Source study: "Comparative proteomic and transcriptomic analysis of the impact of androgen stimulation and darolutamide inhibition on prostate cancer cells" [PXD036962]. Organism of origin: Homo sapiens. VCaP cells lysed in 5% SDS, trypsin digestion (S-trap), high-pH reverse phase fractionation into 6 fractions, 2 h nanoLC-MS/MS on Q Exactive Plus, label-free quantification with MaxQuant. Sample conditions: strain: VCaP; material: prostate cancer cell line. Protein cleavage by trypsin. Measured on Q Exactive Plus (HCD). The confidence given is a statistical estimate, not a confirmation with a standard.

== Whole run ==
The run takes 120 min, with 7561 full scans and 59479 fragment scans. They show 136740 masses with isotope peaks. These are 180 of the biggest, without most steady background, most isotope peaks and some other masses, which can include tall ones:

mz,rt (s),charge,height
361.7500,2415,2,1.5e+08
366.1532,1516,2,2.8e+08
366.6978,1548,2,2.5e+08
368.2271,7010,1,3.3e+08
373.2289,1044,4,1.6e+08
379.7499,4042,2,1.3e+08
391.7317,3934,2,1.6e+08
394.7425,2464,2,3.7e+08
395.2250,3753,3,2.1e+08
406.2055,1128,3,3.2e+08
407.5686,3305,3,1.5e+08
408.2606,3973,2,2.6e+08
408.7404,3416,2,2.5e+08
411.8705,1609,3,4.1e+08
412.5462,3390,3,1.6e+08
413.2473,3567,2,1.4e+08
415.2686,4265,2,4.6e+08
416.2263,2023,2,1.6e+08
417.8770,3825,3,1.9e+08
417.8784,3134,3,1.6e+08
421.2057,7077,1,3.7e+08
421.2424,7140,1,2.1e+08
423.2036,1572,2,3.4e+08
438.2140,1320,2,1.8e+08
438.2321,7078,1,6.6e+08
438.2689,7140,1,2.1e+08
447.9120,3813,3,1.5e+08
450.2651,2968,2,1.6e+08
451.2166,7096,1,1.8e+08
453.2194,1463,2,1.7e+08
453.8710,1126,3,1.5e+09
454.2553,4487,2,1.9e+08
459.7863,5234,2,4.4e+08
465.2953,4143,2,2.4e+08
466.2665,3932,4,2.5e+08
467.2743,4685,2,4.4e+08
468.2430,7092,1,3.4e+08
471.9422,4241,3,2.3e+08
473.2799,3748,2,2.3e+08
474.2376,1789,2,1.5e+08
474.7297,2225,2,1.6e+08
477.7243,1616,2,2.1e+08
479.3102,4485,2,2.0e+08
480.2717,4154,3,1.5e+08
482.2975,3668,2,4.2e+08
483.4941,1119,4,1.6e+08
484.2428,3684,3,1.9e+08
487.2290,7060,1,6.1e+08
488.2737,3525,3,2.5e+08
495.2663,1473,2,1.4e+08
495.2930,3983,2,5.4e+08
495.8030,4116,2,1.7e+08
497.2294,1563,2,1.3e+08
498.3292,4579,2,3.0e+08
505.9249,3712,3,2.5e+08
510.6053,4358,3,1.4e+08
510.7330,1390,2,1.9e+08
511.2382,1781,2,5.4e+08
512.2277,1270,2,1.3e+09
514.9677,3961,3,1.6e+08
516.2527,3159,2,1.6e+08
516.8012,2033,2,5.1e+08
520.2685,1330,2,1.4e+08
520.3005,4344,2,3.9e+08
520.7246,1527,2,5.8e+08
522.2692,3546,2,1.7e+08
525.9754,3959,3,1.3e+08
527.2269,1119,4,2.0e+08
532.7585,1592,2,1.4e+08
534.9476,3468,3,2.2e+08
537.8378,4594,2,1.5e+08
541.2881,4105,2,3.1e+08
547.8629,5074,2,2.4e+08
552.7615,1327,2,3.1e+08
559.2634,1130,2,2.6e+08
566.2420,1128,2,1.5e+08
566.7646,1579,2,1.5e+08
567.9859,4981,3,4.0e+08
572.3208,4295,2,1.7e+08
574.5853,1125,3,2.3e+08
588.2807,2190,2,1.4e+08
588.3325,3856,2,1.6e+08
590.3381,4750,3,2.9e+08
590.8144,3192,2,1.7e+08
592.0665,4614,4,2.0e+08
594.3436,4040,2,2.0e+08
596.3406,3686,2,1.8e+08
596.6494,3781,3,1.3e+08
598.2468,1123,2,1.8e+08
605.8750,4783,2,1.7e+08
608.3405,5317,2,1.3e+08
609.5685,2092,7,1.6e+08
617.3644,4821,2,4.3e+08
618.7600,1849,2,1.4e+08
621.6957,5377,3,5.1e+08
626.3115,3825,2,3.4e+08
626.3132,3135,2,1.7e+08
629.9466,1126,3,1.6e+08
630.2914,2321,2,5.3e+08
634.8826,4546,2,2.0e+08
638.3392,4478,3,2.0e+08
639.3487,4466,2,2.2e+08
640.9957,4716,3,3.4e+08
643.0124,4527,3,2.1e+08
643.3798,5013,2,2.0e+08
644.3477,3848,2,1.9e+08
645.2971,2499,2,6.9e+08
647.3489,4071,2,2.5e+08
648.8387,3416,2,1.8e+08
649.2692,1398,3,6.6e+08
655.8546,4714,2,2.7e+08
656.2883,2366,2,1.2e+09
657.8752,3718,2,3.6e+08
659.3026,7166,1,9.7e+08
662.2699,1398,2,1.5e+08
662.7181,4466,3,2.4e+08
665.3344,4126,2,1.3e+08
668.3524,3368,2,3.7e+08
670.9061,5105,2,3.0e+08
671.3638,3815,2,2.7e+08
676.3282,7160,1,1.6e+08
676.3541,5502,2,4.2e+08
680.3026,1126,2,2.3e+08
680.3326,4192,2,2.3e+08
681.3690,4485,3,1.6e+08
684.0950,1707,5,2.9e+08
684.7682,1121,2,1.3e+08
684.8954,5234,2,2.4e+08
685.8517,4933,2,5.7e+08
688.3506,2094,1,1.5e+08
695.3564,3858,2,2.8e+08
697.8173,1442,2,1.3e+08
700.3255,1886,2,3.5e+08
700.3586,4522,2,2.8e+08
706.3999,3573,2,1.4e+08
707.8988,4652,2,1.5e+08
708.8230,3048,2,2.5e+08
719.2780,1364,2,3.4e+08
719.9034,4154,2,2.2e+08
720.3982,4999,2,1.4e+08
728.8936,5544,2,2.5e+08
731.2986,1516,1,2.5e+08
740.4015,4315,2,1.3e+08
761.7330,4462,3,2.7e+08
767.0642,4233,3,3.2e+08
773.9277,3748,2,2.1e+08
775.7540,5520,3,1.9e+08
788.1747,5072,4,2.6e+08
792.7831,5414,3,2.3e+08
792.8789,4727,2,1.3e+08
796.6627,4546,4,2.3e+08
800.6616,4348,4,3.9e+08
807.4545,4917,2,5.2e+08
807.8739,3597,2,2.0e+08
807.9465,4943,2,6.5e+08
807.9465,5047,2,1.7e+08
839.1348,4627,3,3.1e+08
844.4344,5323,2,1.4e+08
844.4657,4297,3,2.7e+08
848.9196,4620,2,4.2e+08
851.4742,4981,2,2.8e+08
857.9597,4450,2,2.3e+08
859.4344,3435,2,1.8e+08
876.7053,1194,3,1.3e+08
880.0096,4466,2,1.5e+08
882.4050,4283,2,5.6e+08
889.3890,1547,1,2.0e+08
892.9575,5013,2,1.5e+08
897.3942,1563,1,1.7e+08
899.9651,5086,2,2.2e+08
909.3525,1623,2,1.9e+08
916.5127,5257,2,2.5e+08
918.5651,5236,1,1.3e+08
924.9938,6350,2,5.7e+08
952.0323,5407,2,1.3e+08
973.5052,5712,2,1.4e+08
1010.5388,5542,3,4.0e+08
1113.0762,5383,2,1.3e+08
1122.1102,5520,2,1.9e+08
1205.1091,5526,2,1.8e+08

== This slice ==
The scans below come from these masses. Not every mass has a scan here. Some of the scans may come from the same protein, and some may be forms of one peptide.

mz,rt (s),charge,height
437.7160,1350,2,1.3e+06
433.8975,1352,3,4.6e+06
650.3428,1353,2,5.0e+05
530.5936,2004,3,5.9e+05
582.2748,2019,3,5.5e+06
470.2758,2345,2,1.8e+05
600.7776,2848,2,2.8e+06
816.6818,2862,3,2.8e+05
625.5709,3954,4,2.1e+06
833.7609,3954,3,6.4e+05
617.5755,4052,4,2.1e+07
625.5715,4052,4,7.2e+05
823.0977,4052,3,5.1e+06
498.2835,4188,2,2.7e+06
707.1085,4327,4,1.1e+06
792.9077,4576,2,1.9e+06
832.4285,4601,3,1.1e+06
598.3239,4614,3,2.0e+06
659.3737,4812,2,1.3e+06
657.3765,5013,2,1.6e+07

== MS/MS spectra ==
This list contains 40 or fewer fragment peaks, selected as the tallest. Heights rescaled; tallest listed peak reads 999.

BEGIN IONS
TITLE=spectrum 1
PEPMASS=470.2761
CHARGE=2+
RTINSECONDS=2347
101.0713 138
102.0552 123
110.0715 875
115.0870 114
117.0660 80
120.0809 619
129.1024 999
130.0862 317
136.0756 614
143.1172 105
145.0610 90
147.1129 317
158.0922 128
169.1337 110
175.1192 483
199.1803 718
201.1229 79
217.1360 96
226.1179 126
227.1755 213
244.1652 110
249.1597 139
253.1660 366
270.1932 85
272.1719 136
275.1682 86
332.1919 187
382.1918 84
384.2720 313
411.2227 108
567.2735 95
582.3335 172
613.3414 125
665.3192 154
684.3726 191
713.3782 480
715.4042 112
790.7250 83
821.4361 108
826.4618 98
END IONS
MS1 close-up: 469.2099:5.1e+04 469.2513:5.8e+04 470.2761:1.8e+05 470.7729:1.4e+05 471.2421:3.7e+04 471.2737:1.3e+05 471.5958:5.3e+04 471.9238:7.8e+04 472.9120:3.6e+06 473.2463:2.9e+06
Possible identities:
1. LLMLHGQK, firm
Labelled peaks: 147.1129 [y1] | 275.1682 [y2] | 332.1919 [y3] | 582.3335 [y5] | 713.3782 [y6] | 826.4618 [y7] | 227.1755 [b2] | 129.1024 [y1-H2O] | 130.0862 [y1-NH3] | 199.1803 [a2] | 382.1918 [internal MLH] | 101.0713 [imm(Q)] | 110.0715 [imm(H)]

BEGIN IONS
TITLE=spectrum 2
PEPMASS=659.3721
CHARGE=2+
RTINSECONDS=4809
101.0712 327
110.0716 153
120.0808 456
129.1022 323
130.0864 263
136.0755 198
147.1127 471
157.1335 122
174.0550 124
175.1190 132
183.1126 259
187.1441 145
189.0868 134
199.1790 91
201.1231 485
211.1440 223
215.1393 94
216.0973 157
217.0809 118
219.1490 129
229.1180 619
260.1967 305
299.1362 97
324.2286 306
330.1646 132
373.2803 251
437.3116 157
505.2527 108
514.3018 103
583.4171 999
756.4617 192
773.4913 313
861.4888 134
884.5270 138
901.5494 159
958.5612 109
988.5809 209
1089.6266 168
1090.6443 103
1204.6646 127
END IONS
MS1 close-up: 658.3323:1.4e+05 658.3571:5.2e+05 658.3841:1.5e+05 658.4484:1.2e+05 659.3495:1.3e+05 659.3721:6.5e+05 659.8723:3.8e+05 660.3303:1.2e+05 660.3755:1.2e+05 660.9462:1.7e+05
Possible identities:
1. LDTSQW(+3.99)PLLLK, good
Labelled peaks: 147.1127 [y1] | 260.1967 [y2] | 373.2803 [y3] | 583.4171 [y5] | 773.4913 [y6] | 901.5494 [y7] | 988.5809 [y8] | 1089.6266 [y9] | 1204.6646 [y10] | 229.1180 [b2] | 330.1646 [b3] | 129.1022 [y1-H2O] | 130.0864 [y1-NH3] | 756.4617 [y6-NH3] | 884.5270 [y7-NH3] | 201.1231 [a2] | 189.0868 [internal TS] | 211.1440 [internal PL] | 216.0973 [internal SQ] | 217.0809 [internal DT] | 324.2286 [internal PLL] | 437.3116 [internal PLLL] | 514.3018 [internal W(+3.99)PLL] | 101.0712 [imm(Q)]

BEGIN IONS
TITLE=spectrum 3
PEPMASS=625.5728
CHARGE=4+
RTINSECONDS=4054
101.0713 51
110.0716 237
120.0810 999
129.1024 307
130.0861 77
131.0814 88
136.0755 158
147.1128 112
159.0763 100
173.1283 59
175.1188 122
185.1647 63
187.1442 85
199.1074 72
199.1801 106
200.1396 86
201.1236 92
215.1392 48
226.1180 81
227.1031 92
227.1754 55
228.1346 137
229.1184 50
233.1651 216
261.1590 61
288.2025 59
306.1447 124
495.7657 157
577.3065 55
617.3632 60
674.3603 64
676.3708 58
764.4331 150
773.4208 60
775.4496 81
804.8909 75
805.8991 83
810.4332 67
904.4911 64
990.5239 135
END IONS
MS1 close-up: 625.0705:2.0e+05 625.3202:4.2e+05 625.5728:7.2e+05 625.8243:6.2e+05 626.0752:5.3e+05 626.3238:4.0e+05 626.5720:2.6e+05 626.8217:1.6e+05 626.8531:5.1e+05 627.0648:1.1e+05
Possible identities:
1. TGFINLDKPSNPSSHEVVAW(+31.99)IR, tentative
Labelled peaks: 175.1188 [y1] | 288.2025 [y2] | 577.3065 [y4] | 676.3708 [y5] | 775.4496 [y6] | 904.4911 [y7] | 805.8991 [y14(2+)] | 159.0763 [b2] | 306.1447 [b3] | 131.0814 [a2] | 200.1396 [internal IN-CO] | 201.1236 [internal LD-CO] | 228.1346 [internal IN] | 229.1184 [internal LD] | 233.1651 [internal FI-CO] | 261.1590 [internal FI] | 110.0716 [imm(H)] | 120.0810 [imm(F)]

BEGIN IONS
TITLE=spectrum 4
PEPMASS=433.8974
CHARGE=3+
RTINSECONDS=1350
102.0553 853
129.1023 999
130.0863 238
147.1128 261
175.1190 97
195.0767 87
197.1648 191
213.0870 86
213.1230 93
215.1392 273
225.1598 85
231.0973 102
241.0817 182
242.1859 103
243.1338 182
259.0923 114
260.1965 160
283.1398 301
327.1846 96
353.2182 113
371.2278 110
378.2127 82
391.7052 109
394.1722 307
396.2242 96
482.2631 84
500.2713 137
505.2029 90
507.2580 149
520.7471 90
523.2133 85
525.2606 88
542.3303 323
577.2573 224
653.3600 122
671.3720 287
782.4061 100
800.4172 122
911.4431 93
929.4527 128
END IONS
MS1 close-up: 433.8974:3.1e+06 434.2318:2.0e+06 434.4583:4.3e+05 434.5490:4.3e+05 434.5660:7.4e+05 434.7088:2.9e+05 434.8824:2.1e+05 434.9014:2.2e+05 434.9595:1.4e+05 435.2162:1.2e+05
Possible identities:
1. KLEEYETLFK, good
Labelled peaks: 147.1128 [y1] | 800.4172 [y6] | 929.4527 [y7] | 242.1859 [b2] | 371.2278 [b3] | 500.2713 [b4] | 129.1023 [y1-H2O] | 130.0863 [y1-NH3] | 782.4061 [y6-H2O] | 391.7052 [y6-H2O(2+)] | 911.4431 [y7-H2O] | 520.7471 [y8-H2O(2+)] | 225.1598 [b2-NH3] | 353.2182 [b3-H2O] | 482.2631 [b4-H2O] | 102.0553 [imm(E)]

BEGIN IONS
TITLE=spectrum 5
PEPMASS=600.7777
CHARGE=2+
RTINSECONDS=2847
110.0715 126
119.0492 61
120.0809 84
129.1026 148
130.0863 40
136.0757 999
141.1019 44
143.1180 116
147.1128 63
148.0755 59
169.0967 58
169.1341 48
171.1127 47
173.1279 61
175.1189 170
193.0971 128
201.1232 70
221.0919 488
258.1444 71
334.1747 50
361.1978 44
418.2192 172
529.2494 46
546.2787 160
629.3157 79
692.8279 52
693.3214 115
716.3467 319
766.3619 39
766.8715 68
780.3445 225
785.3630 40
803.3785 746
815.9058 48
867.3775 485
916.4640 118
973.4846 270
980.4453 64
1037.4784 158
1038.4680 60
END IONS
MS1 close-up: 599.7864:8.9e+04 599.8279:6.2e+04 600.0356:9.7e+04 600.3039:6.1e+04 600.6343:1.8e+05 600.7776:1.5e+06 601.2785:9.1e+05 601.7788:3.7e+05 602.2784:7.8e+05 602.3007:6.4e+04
Possible identities:
1. YGLSSM(+15.99)QGWR, firm
Labelled peaks: 175.1189 [y1] | 361.1978 [y2] | 418.2192 [y3] | 546.2787 [y4] | 780.3445 [y6] | 867.3775 [y7] | 1037.4784 [y9] | 221.0919 [b2] | 334.1747 [b3] | 529.2494 [y4-NH3] | 629.3157 [y5-CH4SO] | 716.3467 [y6-CH4SO] | 803.3785 [y7-CH4SO] | 916.4640 [y8-CH4SO] | 973.4846 [y9-CH4SO] | 193.0971 [a2] | 143.1180 [internal GL-CO] | 171.1127 [internal GL] | 173.1279 [internal LS-CO] | 201.1232 [internal LS] | 258.1444 [internal GLS] | 136.0757 [imm(Y)]

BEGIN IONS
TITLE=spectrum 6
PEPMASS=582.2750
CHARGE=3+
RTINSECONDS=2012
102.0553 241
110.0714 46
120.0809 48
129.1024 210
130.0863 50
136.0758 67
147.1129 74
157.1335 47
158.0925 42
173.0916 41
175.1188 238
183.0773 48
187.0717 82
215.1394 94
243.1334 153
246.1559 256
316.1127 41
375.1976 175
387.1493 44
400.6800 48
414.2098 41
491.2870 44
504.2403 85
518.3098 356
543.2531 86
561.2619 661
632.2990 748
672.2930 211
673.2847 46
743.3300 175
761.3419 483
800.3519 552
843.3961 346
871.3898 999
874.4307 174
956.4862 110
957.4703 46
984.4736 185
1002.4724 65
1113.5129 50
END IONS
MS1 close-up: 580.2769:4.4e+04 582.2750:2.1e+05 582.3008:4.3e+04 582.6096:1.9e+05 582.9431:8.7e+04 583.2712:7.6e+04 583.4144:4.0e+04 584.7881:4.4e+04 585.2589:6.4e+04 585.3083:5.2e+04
Possible identities:
1. RQEEEAGALEAGEEAR, firm
Labelled peaks: 175.1188 [y1] | 246.1559 [y2] | 375.1976 [y3] | 504.2403 [y4] | 561.2619 [y5] | 632.2990 [y6] | 761.3419 [y7] | 874.4307 [y8] | 414.2098 [b3] | 543.2531 [b4] | 672.2930 [b5] | 743.3300 [b6] | 800.3519 [b7] | 400.6800 [b7(2+)] | 871.3898 [b8] | 984.4736 [b9] | 1113.5129 [b10] | 158.0925 [y1-NH3] | 843.3961 [a8] | 187.0717 [internal GE] | 215.1394 [internal LE-CO] | 243.1334 [internal LE] | 316.1127 [internal GEE] | 387.1493 [internal QEE] | 102.0553 [imm(E)]

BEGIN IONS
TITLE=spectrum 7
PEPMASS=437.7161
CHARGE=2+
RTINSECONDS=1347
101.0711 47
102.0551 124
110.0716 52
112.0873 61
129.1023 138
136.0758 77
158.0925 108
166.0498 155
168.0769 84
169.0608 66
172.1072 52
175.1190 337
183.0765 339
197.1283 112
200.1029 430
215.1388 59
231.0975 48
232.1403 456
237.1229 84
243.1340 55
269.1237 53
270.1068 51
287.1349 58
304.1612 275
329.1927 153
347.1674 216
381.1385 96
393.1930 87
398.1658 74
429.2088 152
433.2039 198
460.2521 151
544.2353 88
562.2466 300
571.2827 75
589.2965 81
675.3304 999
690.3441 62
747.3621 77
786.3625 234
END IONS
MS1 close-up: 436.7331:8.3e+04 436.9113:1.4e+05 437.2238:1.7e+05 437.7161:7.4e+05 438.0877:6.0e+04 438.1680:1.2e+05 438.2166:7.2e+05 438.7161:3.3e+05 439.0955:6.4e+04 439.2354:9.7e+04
Possible identities:
1. AQLEEER, firm
Labelled peaks: 175.1190 [y1] | 304.1612 [y2] | 433.2039 [y3] | 562.2466 [y4] | 675.3304 [y5] | 200.1029 [b2] | 158.0925 [y1-NH3] | 287.1349 [y2-NH3] | 544.2353 [y4-H2O] | 786.3625 [y6-NH3] | 393.1930 [y6-H2O(2+)] | 183.0765 [b2-NH3] | 172.1072 [a2] | 215.1388 [internal LE-CO] | 243.1340 [internal LE] | 101.0711 [imm(Q)] | 102.0551 [imm(E)] | 112.0873 [imm(R-NH3)]

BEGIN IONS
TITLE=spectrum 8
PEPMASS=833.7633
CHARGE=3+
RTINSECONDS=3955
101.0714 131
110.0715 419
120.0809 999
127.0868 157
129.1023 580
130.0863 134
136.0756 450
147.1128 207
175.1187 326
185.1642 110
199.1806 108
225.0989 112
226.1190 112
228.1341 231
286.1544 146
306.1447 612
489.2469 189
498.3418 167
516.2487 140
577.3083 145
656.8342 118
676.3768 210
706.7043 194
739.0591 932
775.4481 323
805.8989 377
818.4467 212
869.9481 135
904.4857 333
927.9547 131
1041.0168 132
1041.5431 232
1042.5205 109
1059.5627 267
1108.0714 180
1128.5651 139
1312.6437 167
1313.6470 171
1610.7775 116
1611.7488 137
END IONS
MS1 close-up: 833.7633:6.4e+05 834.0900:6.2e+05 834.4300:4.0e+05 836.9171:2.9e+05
Possible identities:
1. TGFINLDKPSNPSSHEVVAW(+31.99)IR, good
Labelled peaks: 175.1187 [y1] | 577.3083 [y4] | 676.3768 [y5] | 775.4481 [y6] | 904.4857 [y7] | 1041.5431 [y8] | 1128.5651 [y9] | 656.8342 [y11(2+)] | 1610.7775 [y14] | 805.8989 [y14(2+)] | 869.9481 [y15(2+)] | 1041.0168 [y18(2+)] | 306.1447 [b3] | 489.2469 [y3-NH3] | 516.2487 [b5-NH3] | 225.0989 [internal SH] | 228.1341 [internal IN] | 110.0715 [imm(H)] | 120.0809 [imm(F)]

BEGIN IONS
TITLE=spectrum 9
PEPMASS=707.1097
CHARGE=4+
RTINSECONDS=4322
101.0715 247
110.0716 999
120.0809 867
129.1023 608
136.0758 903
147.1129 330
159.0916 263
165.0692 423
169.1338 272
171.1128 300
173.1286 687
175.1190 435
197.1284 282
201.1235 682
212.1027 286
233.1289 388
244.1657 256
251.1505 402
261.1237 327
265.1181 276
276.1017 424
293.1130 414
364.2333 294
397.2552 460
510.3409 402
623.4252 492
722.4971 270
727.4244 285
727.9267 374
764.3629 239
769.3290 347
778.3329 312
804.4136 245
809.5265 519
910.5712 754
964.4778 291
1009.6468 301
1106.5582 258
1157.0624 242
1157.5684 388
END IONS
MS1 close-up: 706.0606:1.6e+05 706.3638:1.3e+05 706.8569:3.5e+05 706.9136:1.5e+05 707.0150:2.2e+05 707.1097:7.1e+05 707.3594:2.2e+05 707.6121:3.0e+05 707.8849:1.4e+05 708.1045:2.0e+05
Possible identities:
1. M(+15.99)QWQNVEHVGDQSPYVTSVILHIK picked at isotope +1, good
Labelled peaks: 147.1129 [y1] | 397.2552 [y3] | 510.3409 [y4] | 623.4252 [y5] | 722.4971 [y6] | 809.5265 [y7] | 910.5712 [y8] | 1009.6468 [y9] | 276.1017 [b2] | 778.3329 [b13(2+)] | 129.1023 [y1-H2O] | 212.1027 [b2-CH4SO] | 769.3290 [b13-H2O(2+)] | 173.1286 [internal VT-CO] | 201.1235 [internal VT] | 233.1289 [internal PY-CO] | 251.1505 [internal LH] | 261.1237 [internal PY] | 364.2333 [internal ILH] | 101.0715 [imm(Q)] | 110.0716 [imm(H)] | 136.0758 [imm(Y)] | 159.0916 [imm(W)]

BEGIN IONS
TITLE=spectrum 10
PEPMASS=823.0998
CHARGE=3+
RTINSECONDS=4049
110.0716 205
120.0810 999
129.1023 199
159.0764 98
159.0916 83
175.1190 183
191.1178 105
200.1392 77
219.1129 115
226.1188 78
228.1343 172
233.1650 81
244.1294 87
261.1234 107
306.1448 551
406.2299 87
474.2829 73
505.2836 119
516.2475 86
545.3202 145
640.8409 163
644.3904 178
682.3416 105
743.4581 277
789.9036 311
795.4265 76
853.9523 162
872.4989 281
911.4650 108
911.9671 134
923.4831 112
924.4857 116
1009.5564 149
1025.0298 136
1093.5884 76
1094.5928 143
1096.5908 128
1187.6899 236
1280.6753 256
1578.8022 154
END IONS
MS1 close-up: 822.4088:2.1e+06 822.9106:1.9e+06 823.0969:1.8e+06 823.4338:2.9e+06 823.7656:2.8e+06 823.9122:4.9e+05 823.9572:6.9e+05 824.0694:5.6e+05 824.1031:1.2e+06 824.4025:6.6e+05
Against scan 8, the neutral mass is about 31.99 Da lighter. The peaks in common include that scan's b3 and y1. Moved by the same mass: scan 8's y4 to 545.3202, y5 to 644.3904, y6 to 743.4581, y7 to 872.4989, y8 to 1009.5564.
Possible identities:
1. TGFINLDKPSNPSSHEVVAWIR, firm
Labelled peaks: 175.1190 [y1] | 474.2829 [y3] | 545.3202 [y4] | 644.3904 [y5] | 743.4581 [y6] | 872.4989 [y7] | 1009.5564 [y8] | 505.2836 [y8(2+)] | 1096.5908 [y9] | 1280.6753 [y11] | 640.8409 [y11(2+)] | 1578.8022 [y14] | 789.9036 [y14(2+)] | 853.9523 [y15(2+)] | 911.4650 [y16(2+)] | 1025.0298 [y18(2+)] | 159.0764 [b2] | 306.1448 [b3] | 516.2475 [b5-NH3] | 200.1392 [internal IN-CO] | 228.1343 [internal IN] | 244.1294 [internal DK] | 110.0716 [imm(H)] | 120.0810 [imm(F)] | 159.0916 [imm(W)] | 911.9671 [y16(2+) M+1]
Another precursor seems to contribute: FAGQM(+15.99)GIQLFETSAK/2 at m/z 822.41, with 219.1129 [b2] | 406.2299 [y4] | 682.3416 [y6] | 795.4265 [y7] | 923.4831 [y8] | 1093.5884 [y10]

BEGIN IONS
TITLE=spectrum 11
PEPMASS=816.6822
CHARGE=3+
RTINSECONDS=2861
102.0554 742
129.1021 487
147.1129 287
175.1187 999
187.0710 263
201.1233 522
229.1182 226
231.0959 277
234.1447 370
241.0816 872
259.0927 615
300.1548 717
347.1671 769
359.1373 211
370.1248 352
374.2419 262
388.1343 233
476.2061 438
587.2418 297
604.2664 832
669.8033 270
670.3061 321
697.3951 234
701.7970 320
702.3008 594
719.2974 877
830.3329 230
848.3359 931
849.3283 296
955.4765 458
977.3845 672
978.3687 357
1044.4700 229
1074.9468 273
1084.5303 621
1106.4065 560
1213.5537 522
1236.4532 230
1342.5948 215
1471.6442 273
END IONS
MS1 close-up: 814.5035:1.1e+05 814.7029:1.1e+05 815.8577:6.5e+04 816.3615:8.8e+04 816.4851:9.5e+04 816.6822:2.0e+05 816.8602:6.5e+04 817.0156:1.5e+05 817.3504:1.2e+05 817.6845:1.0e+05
Possible identities:
1. ADLLQREEEEEEEEDQEGDR, firm
Labelled peaks: 175.1187 [y1] | 347.1671 [y3] | 476.2061 [y4] | 604.2664 [y5] | 719.2974 [y6] | 848.3359 [y7] | 977.3845 [y8] | 1106.4065 [y9] | 1074.9468 [y17(2+)] | 187.0710 [b2] | 300.1548 [b3] | 697.3951 [b6] | 955.4765 [b8] | 1084.5303 [b9] | 1213.5537 [b10] | 1342.5948 [b11] | 1471.6442 [b12] | 587.2418 [y5-NH3] | 830.3329 [y7-H2O] | 201.1233 [internal DL-CO] | 229.1182 [internal DL] | 231.0959 [internal EE-CO] | 241.0816 [internal EE-H2O] | 259.0927 [internal EE] | 370.1248 [internal EEE-H2O] | 388.1343 [internal EEE] | 102.0554 [imm(E)]

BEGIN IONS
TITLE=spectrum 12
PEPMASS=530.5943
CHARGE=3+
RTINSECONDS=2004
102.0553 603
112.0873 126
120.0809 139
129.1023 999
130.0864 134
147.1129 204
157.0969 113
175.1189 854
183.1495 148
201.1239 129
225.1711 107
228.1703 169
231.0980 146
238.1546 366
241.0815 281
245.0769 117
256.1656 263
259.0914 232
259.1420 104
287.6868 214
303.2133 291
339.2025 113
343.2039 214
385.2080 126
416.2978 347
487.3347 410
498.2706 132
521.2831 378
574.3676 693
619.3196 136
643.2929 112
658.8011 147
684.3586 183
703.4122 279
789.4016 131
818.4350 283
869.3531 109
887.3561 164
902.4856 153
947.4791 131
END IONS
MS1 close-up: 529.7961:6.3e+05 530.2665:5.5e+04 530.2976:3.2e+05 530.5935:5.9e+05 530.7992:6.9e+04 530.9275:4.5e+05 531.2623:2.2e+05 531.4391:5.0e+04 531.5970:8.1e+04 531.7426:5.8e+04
Possible identities:
1. (+27.99)-KVEEEEDESALKR, good
Labelled peaks: 175.1189 [y1] | 303.2133 [y2] | 416.2978 [y3] | 487.3347 [y4] | 574.3676 [y5] | 287.6868 [y5(2+)] | 703.4122 [y6] | 818.4350 [y7] | 947.4791 [y8] | 157.0969 [b1] | 256.1656 [b2] | 385.2080 [b3] | 643.2929 [b5] | 887.3561 [b7] | 343.2039 [y6-H2O(2+)] | 658.8011 [y11-H2O(2+)] | 238.1546 [b2-H2O] | 869.3531 [b7-H2O] | 129.1023 [a1] | 228.1703 [a2] | 231.0980 [internal EE-CO] | 241.0815 [internal EE-H2O] | 245.0769 [internal ED] | 259.0914 [internal EE] | 102.0553 [imm(E)] | 112.0873 [imm(R-NH3)]

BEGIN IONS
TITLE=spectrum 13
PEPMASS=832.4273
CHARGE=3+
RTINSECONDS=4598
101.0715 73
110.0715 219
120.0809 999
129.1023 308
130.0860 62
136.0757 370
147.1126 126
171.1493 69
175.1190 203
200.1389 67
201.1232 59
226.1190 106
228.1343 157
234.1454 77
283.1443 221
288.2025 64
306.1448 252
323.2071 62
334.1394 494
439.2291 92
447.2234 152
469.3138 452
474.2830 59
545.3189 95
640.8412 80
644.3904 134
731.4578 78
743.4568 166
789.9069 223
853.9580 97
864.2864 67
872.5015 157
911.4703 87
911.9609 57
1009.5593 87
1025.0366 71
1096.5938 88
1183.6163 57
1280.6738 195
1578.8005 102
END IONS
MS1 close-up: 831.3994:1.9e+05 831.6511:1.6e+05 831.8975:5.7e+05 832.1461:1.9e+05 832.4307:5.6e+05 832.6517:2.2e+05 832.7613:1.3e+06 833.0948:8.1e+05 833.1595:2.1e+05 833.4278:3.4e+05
Relative to scan 10, the neutral mass is about 27.98 Da heavier. Shared peaks include scan 10's y9, y11, y11(2+), y14, y14(2+), y15(2+), y16(2+) and y18(2+).
Possible identities:
1. (+27.99)-TGFINLDKPSNPSSHEVVAWIR, good
Labelled peaks: 175.1190 [y1] | 288.2025 [y2] | 474.2830 [y3] | 545.3189 [y4] | 644.3904 [y5] | 743.4568 [y6] | 872.5015 [y7] | 1009.5593 [y8] | 1096.5938 [y9] | 1183.6163 [y10] | 1280.6738 [y11] | 640.8412 [y11(2+)] | 1578.8005 [y14] | 789.9069 [y14(2+)] | 853.9580 [y15(2+)] | 911.4703 [y16(2+)] | 1025.0366 [y18(2+)] | 334.1394 [b3] | 447.2234 [b4] | 306.1448 [a3] | 200.1389 [internal IN-CO] | 228.1343 [internal IN] | 110.0715 [imm(H)] | 120.0809 [imm(F)]

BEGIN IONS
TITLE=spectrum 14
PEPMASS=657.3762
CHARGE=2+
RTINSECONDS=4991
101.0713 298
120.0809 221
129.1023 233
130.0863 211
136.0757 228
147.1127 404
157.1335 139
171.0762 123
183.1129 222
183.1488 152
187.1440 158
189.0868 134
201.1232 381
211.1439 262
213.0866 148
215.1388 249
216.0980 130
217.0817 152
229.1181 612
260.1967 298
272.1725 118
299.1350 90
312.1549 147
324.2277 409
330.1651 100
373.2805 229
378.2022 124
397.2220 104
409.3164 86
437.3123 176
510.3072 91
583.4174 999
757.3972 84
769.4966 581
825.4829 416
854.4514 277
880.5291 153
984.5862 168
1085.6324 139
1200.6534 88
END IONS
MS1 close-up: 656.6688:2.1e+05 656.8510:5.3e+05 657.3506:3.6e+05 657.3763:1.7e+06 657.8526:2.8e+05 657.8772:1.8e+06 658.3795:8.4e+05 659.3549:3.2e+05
Against scan 2, this peptide measures about 3.99 Da lighter. The peaks in common include that scan's b2, b3, y1, y2, y3 and y5. Shifted by that mass: scan 2's y6 to 769.4966, y8 to 984.5862, y9 to 1085.6324, y10 to 1200.6534.
Possible identities:
1. LDTSQWPLLLK, firm
Labelled peaks: 147.1127 [y1] | 260.1967 [y2] | 373.2805 [y3] | 583.4174 [y5] | 769.4966 [y6] | 984.5862 [y8] | 1085.6324 [y9] | 1200.6534 [y10] | 229.1181 [b2] | 330.1651 [b3] | 129.1023 [y1-H2O] | 130.0863 [y1-NH3] | 880.5291 [y7-NH3] | 312.1549 [b3-H2O] | 201.1232 [a2] | 171.0762 [internal TS-H2O] | 183.1488 [internal PL-CO] | 189.0868 [internal TS] | 211.1439 [internal PL] | 216.0980 [internal SQ] | 217.0817 [internal DT] | 324.2277 [internal PLL] | 397.2220 [internal WPL] | 437.3123 [internal PLLL] | 510.3072 [internal WPLL] | 101.0713 [imm(Q)]

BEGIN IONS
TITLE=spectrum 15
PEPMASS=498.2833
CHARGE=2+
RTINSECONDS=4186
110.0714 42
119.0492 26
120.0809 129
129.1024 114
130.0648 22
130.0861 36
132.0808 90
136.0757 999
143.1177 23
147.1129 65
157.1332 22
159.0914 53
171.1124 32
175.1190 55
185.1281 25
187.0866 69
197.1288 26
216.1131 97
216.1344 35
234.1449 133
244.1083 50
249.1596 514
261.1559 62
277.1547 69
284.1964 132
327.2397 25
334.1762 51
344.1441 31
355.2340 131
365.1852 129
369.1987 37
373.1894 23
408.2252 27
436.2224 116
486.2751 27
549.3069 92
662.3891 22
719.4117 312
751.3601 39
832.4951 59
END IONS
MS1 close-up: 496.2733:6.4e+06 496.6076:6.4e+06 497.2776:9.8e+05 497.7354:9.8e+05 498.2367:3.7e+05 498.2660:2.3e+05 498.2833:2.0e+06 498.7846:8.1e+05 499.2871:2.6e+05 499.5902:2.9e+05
Possible identities:
1. YLGLLAMSK, firm
Labelled peaks: 147.1129 [y1] | 234.1449 [y2] | 365.1852 [y3] | 436.2224 [y4] | 549.3069 [y5] | 662.3891 [y6] | 719.4117 [y7] | 832.4951 [y8] | 277.1547 [b2] | 334.1762 [b3] | 129.1024 [y1-H2O] | 130.0861 [y1-NH3] | 216.1344 [y2-H2O] | 249.1596 [a2] | 143.1177 [internal LG-CO] | 157.1332 [internal LA-CO] | 171.1124 [internal LG] | 185.1281 [internal LA] | 284.1964 [internal LGL] | 355.2340 [internal GLLA] | 136.0757 [imm(Y)]

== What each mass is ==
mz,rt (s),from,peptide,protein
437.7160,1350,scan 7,AQLEEER,MYH14 (or a close relative)
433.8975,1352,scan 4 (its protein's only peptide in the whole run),KLEEYETLFK,DAB2IP (rests on one peptide)
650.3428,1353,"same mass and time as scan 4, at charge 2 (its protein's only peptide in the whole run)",KLEEYETLFK,DAB2IP (rests on one peptide)
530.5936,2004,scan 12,(+27.99)-KVEEEEDESALKR,MCM6
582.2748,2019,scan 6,RQEEEAGALEAGEEAR,MYH14
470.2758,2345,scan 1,LLMLHGQK,PWP2
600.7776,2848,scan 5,YGLSSM(+15.99)QGWR,PPM1A (or a close relative)
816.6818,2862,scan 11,ADLLQREEEEEEEEDQEGDR,PWP2
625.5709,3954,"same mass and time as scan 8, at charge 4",TGFINLDKPSNPSSHEVVAW(+31.99)IR,DKC1
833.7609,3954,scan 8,TGFINLDKPSNPSSHEVVAW(+31.99)IR,DKC1
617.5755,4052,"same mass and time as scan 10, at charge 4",TGFINLDKPSNPSSHEVVAWIR,DKC1
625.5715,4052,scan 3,TGFINLDKPSNPSSHEVVAW(+31.99)IR (only a guess),"DKC1, if the peptide is right"
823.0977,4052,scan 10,TGFINLDKPSNPSSHEVVAWIR,DKC1
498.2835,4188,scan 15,YLGLLAMSK,AP3D1
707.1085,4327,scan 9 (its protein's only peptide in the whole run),M(+15.99)QWQNVEHVGDQSPYVTSVILHIK picked at isotope +1,VPS53 (rests on one peptide)
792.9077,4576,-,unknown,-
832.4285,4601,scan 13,(+27.99)-TGFINLDKPSNPSSHEVVAWIR,DKC1
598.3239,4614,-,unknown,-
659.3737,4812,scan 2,LDTSQW(+3.99)PLLLK,DKC1
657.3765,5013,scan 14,LDTSQWPLLLK,DKC1

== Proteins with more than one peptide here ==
- Scans 1 and 11: 2 peptides of Periodic tryptophan protein 2 homolog (PWP2, Q15269). These scans cover residues 234-253 and 826-833 of its 919 residues.
- Scans 2, 8, 10, 13 and 14: 2 peptides of H/ACA ribonucleoprotein complex subunit DKC1 (DKC1, O60832). These scans cover residues 47-57 and 89-110 of its 514 residues. Scan 3 may belong here too.
- Scans 6 and 7: 2 peptides of Myosin-14 (MYH14, Q7Z406). These scans cover residues 793-799 and 1396-1411 of its 1995 residues. 1 of the peptides could also come from a close relative.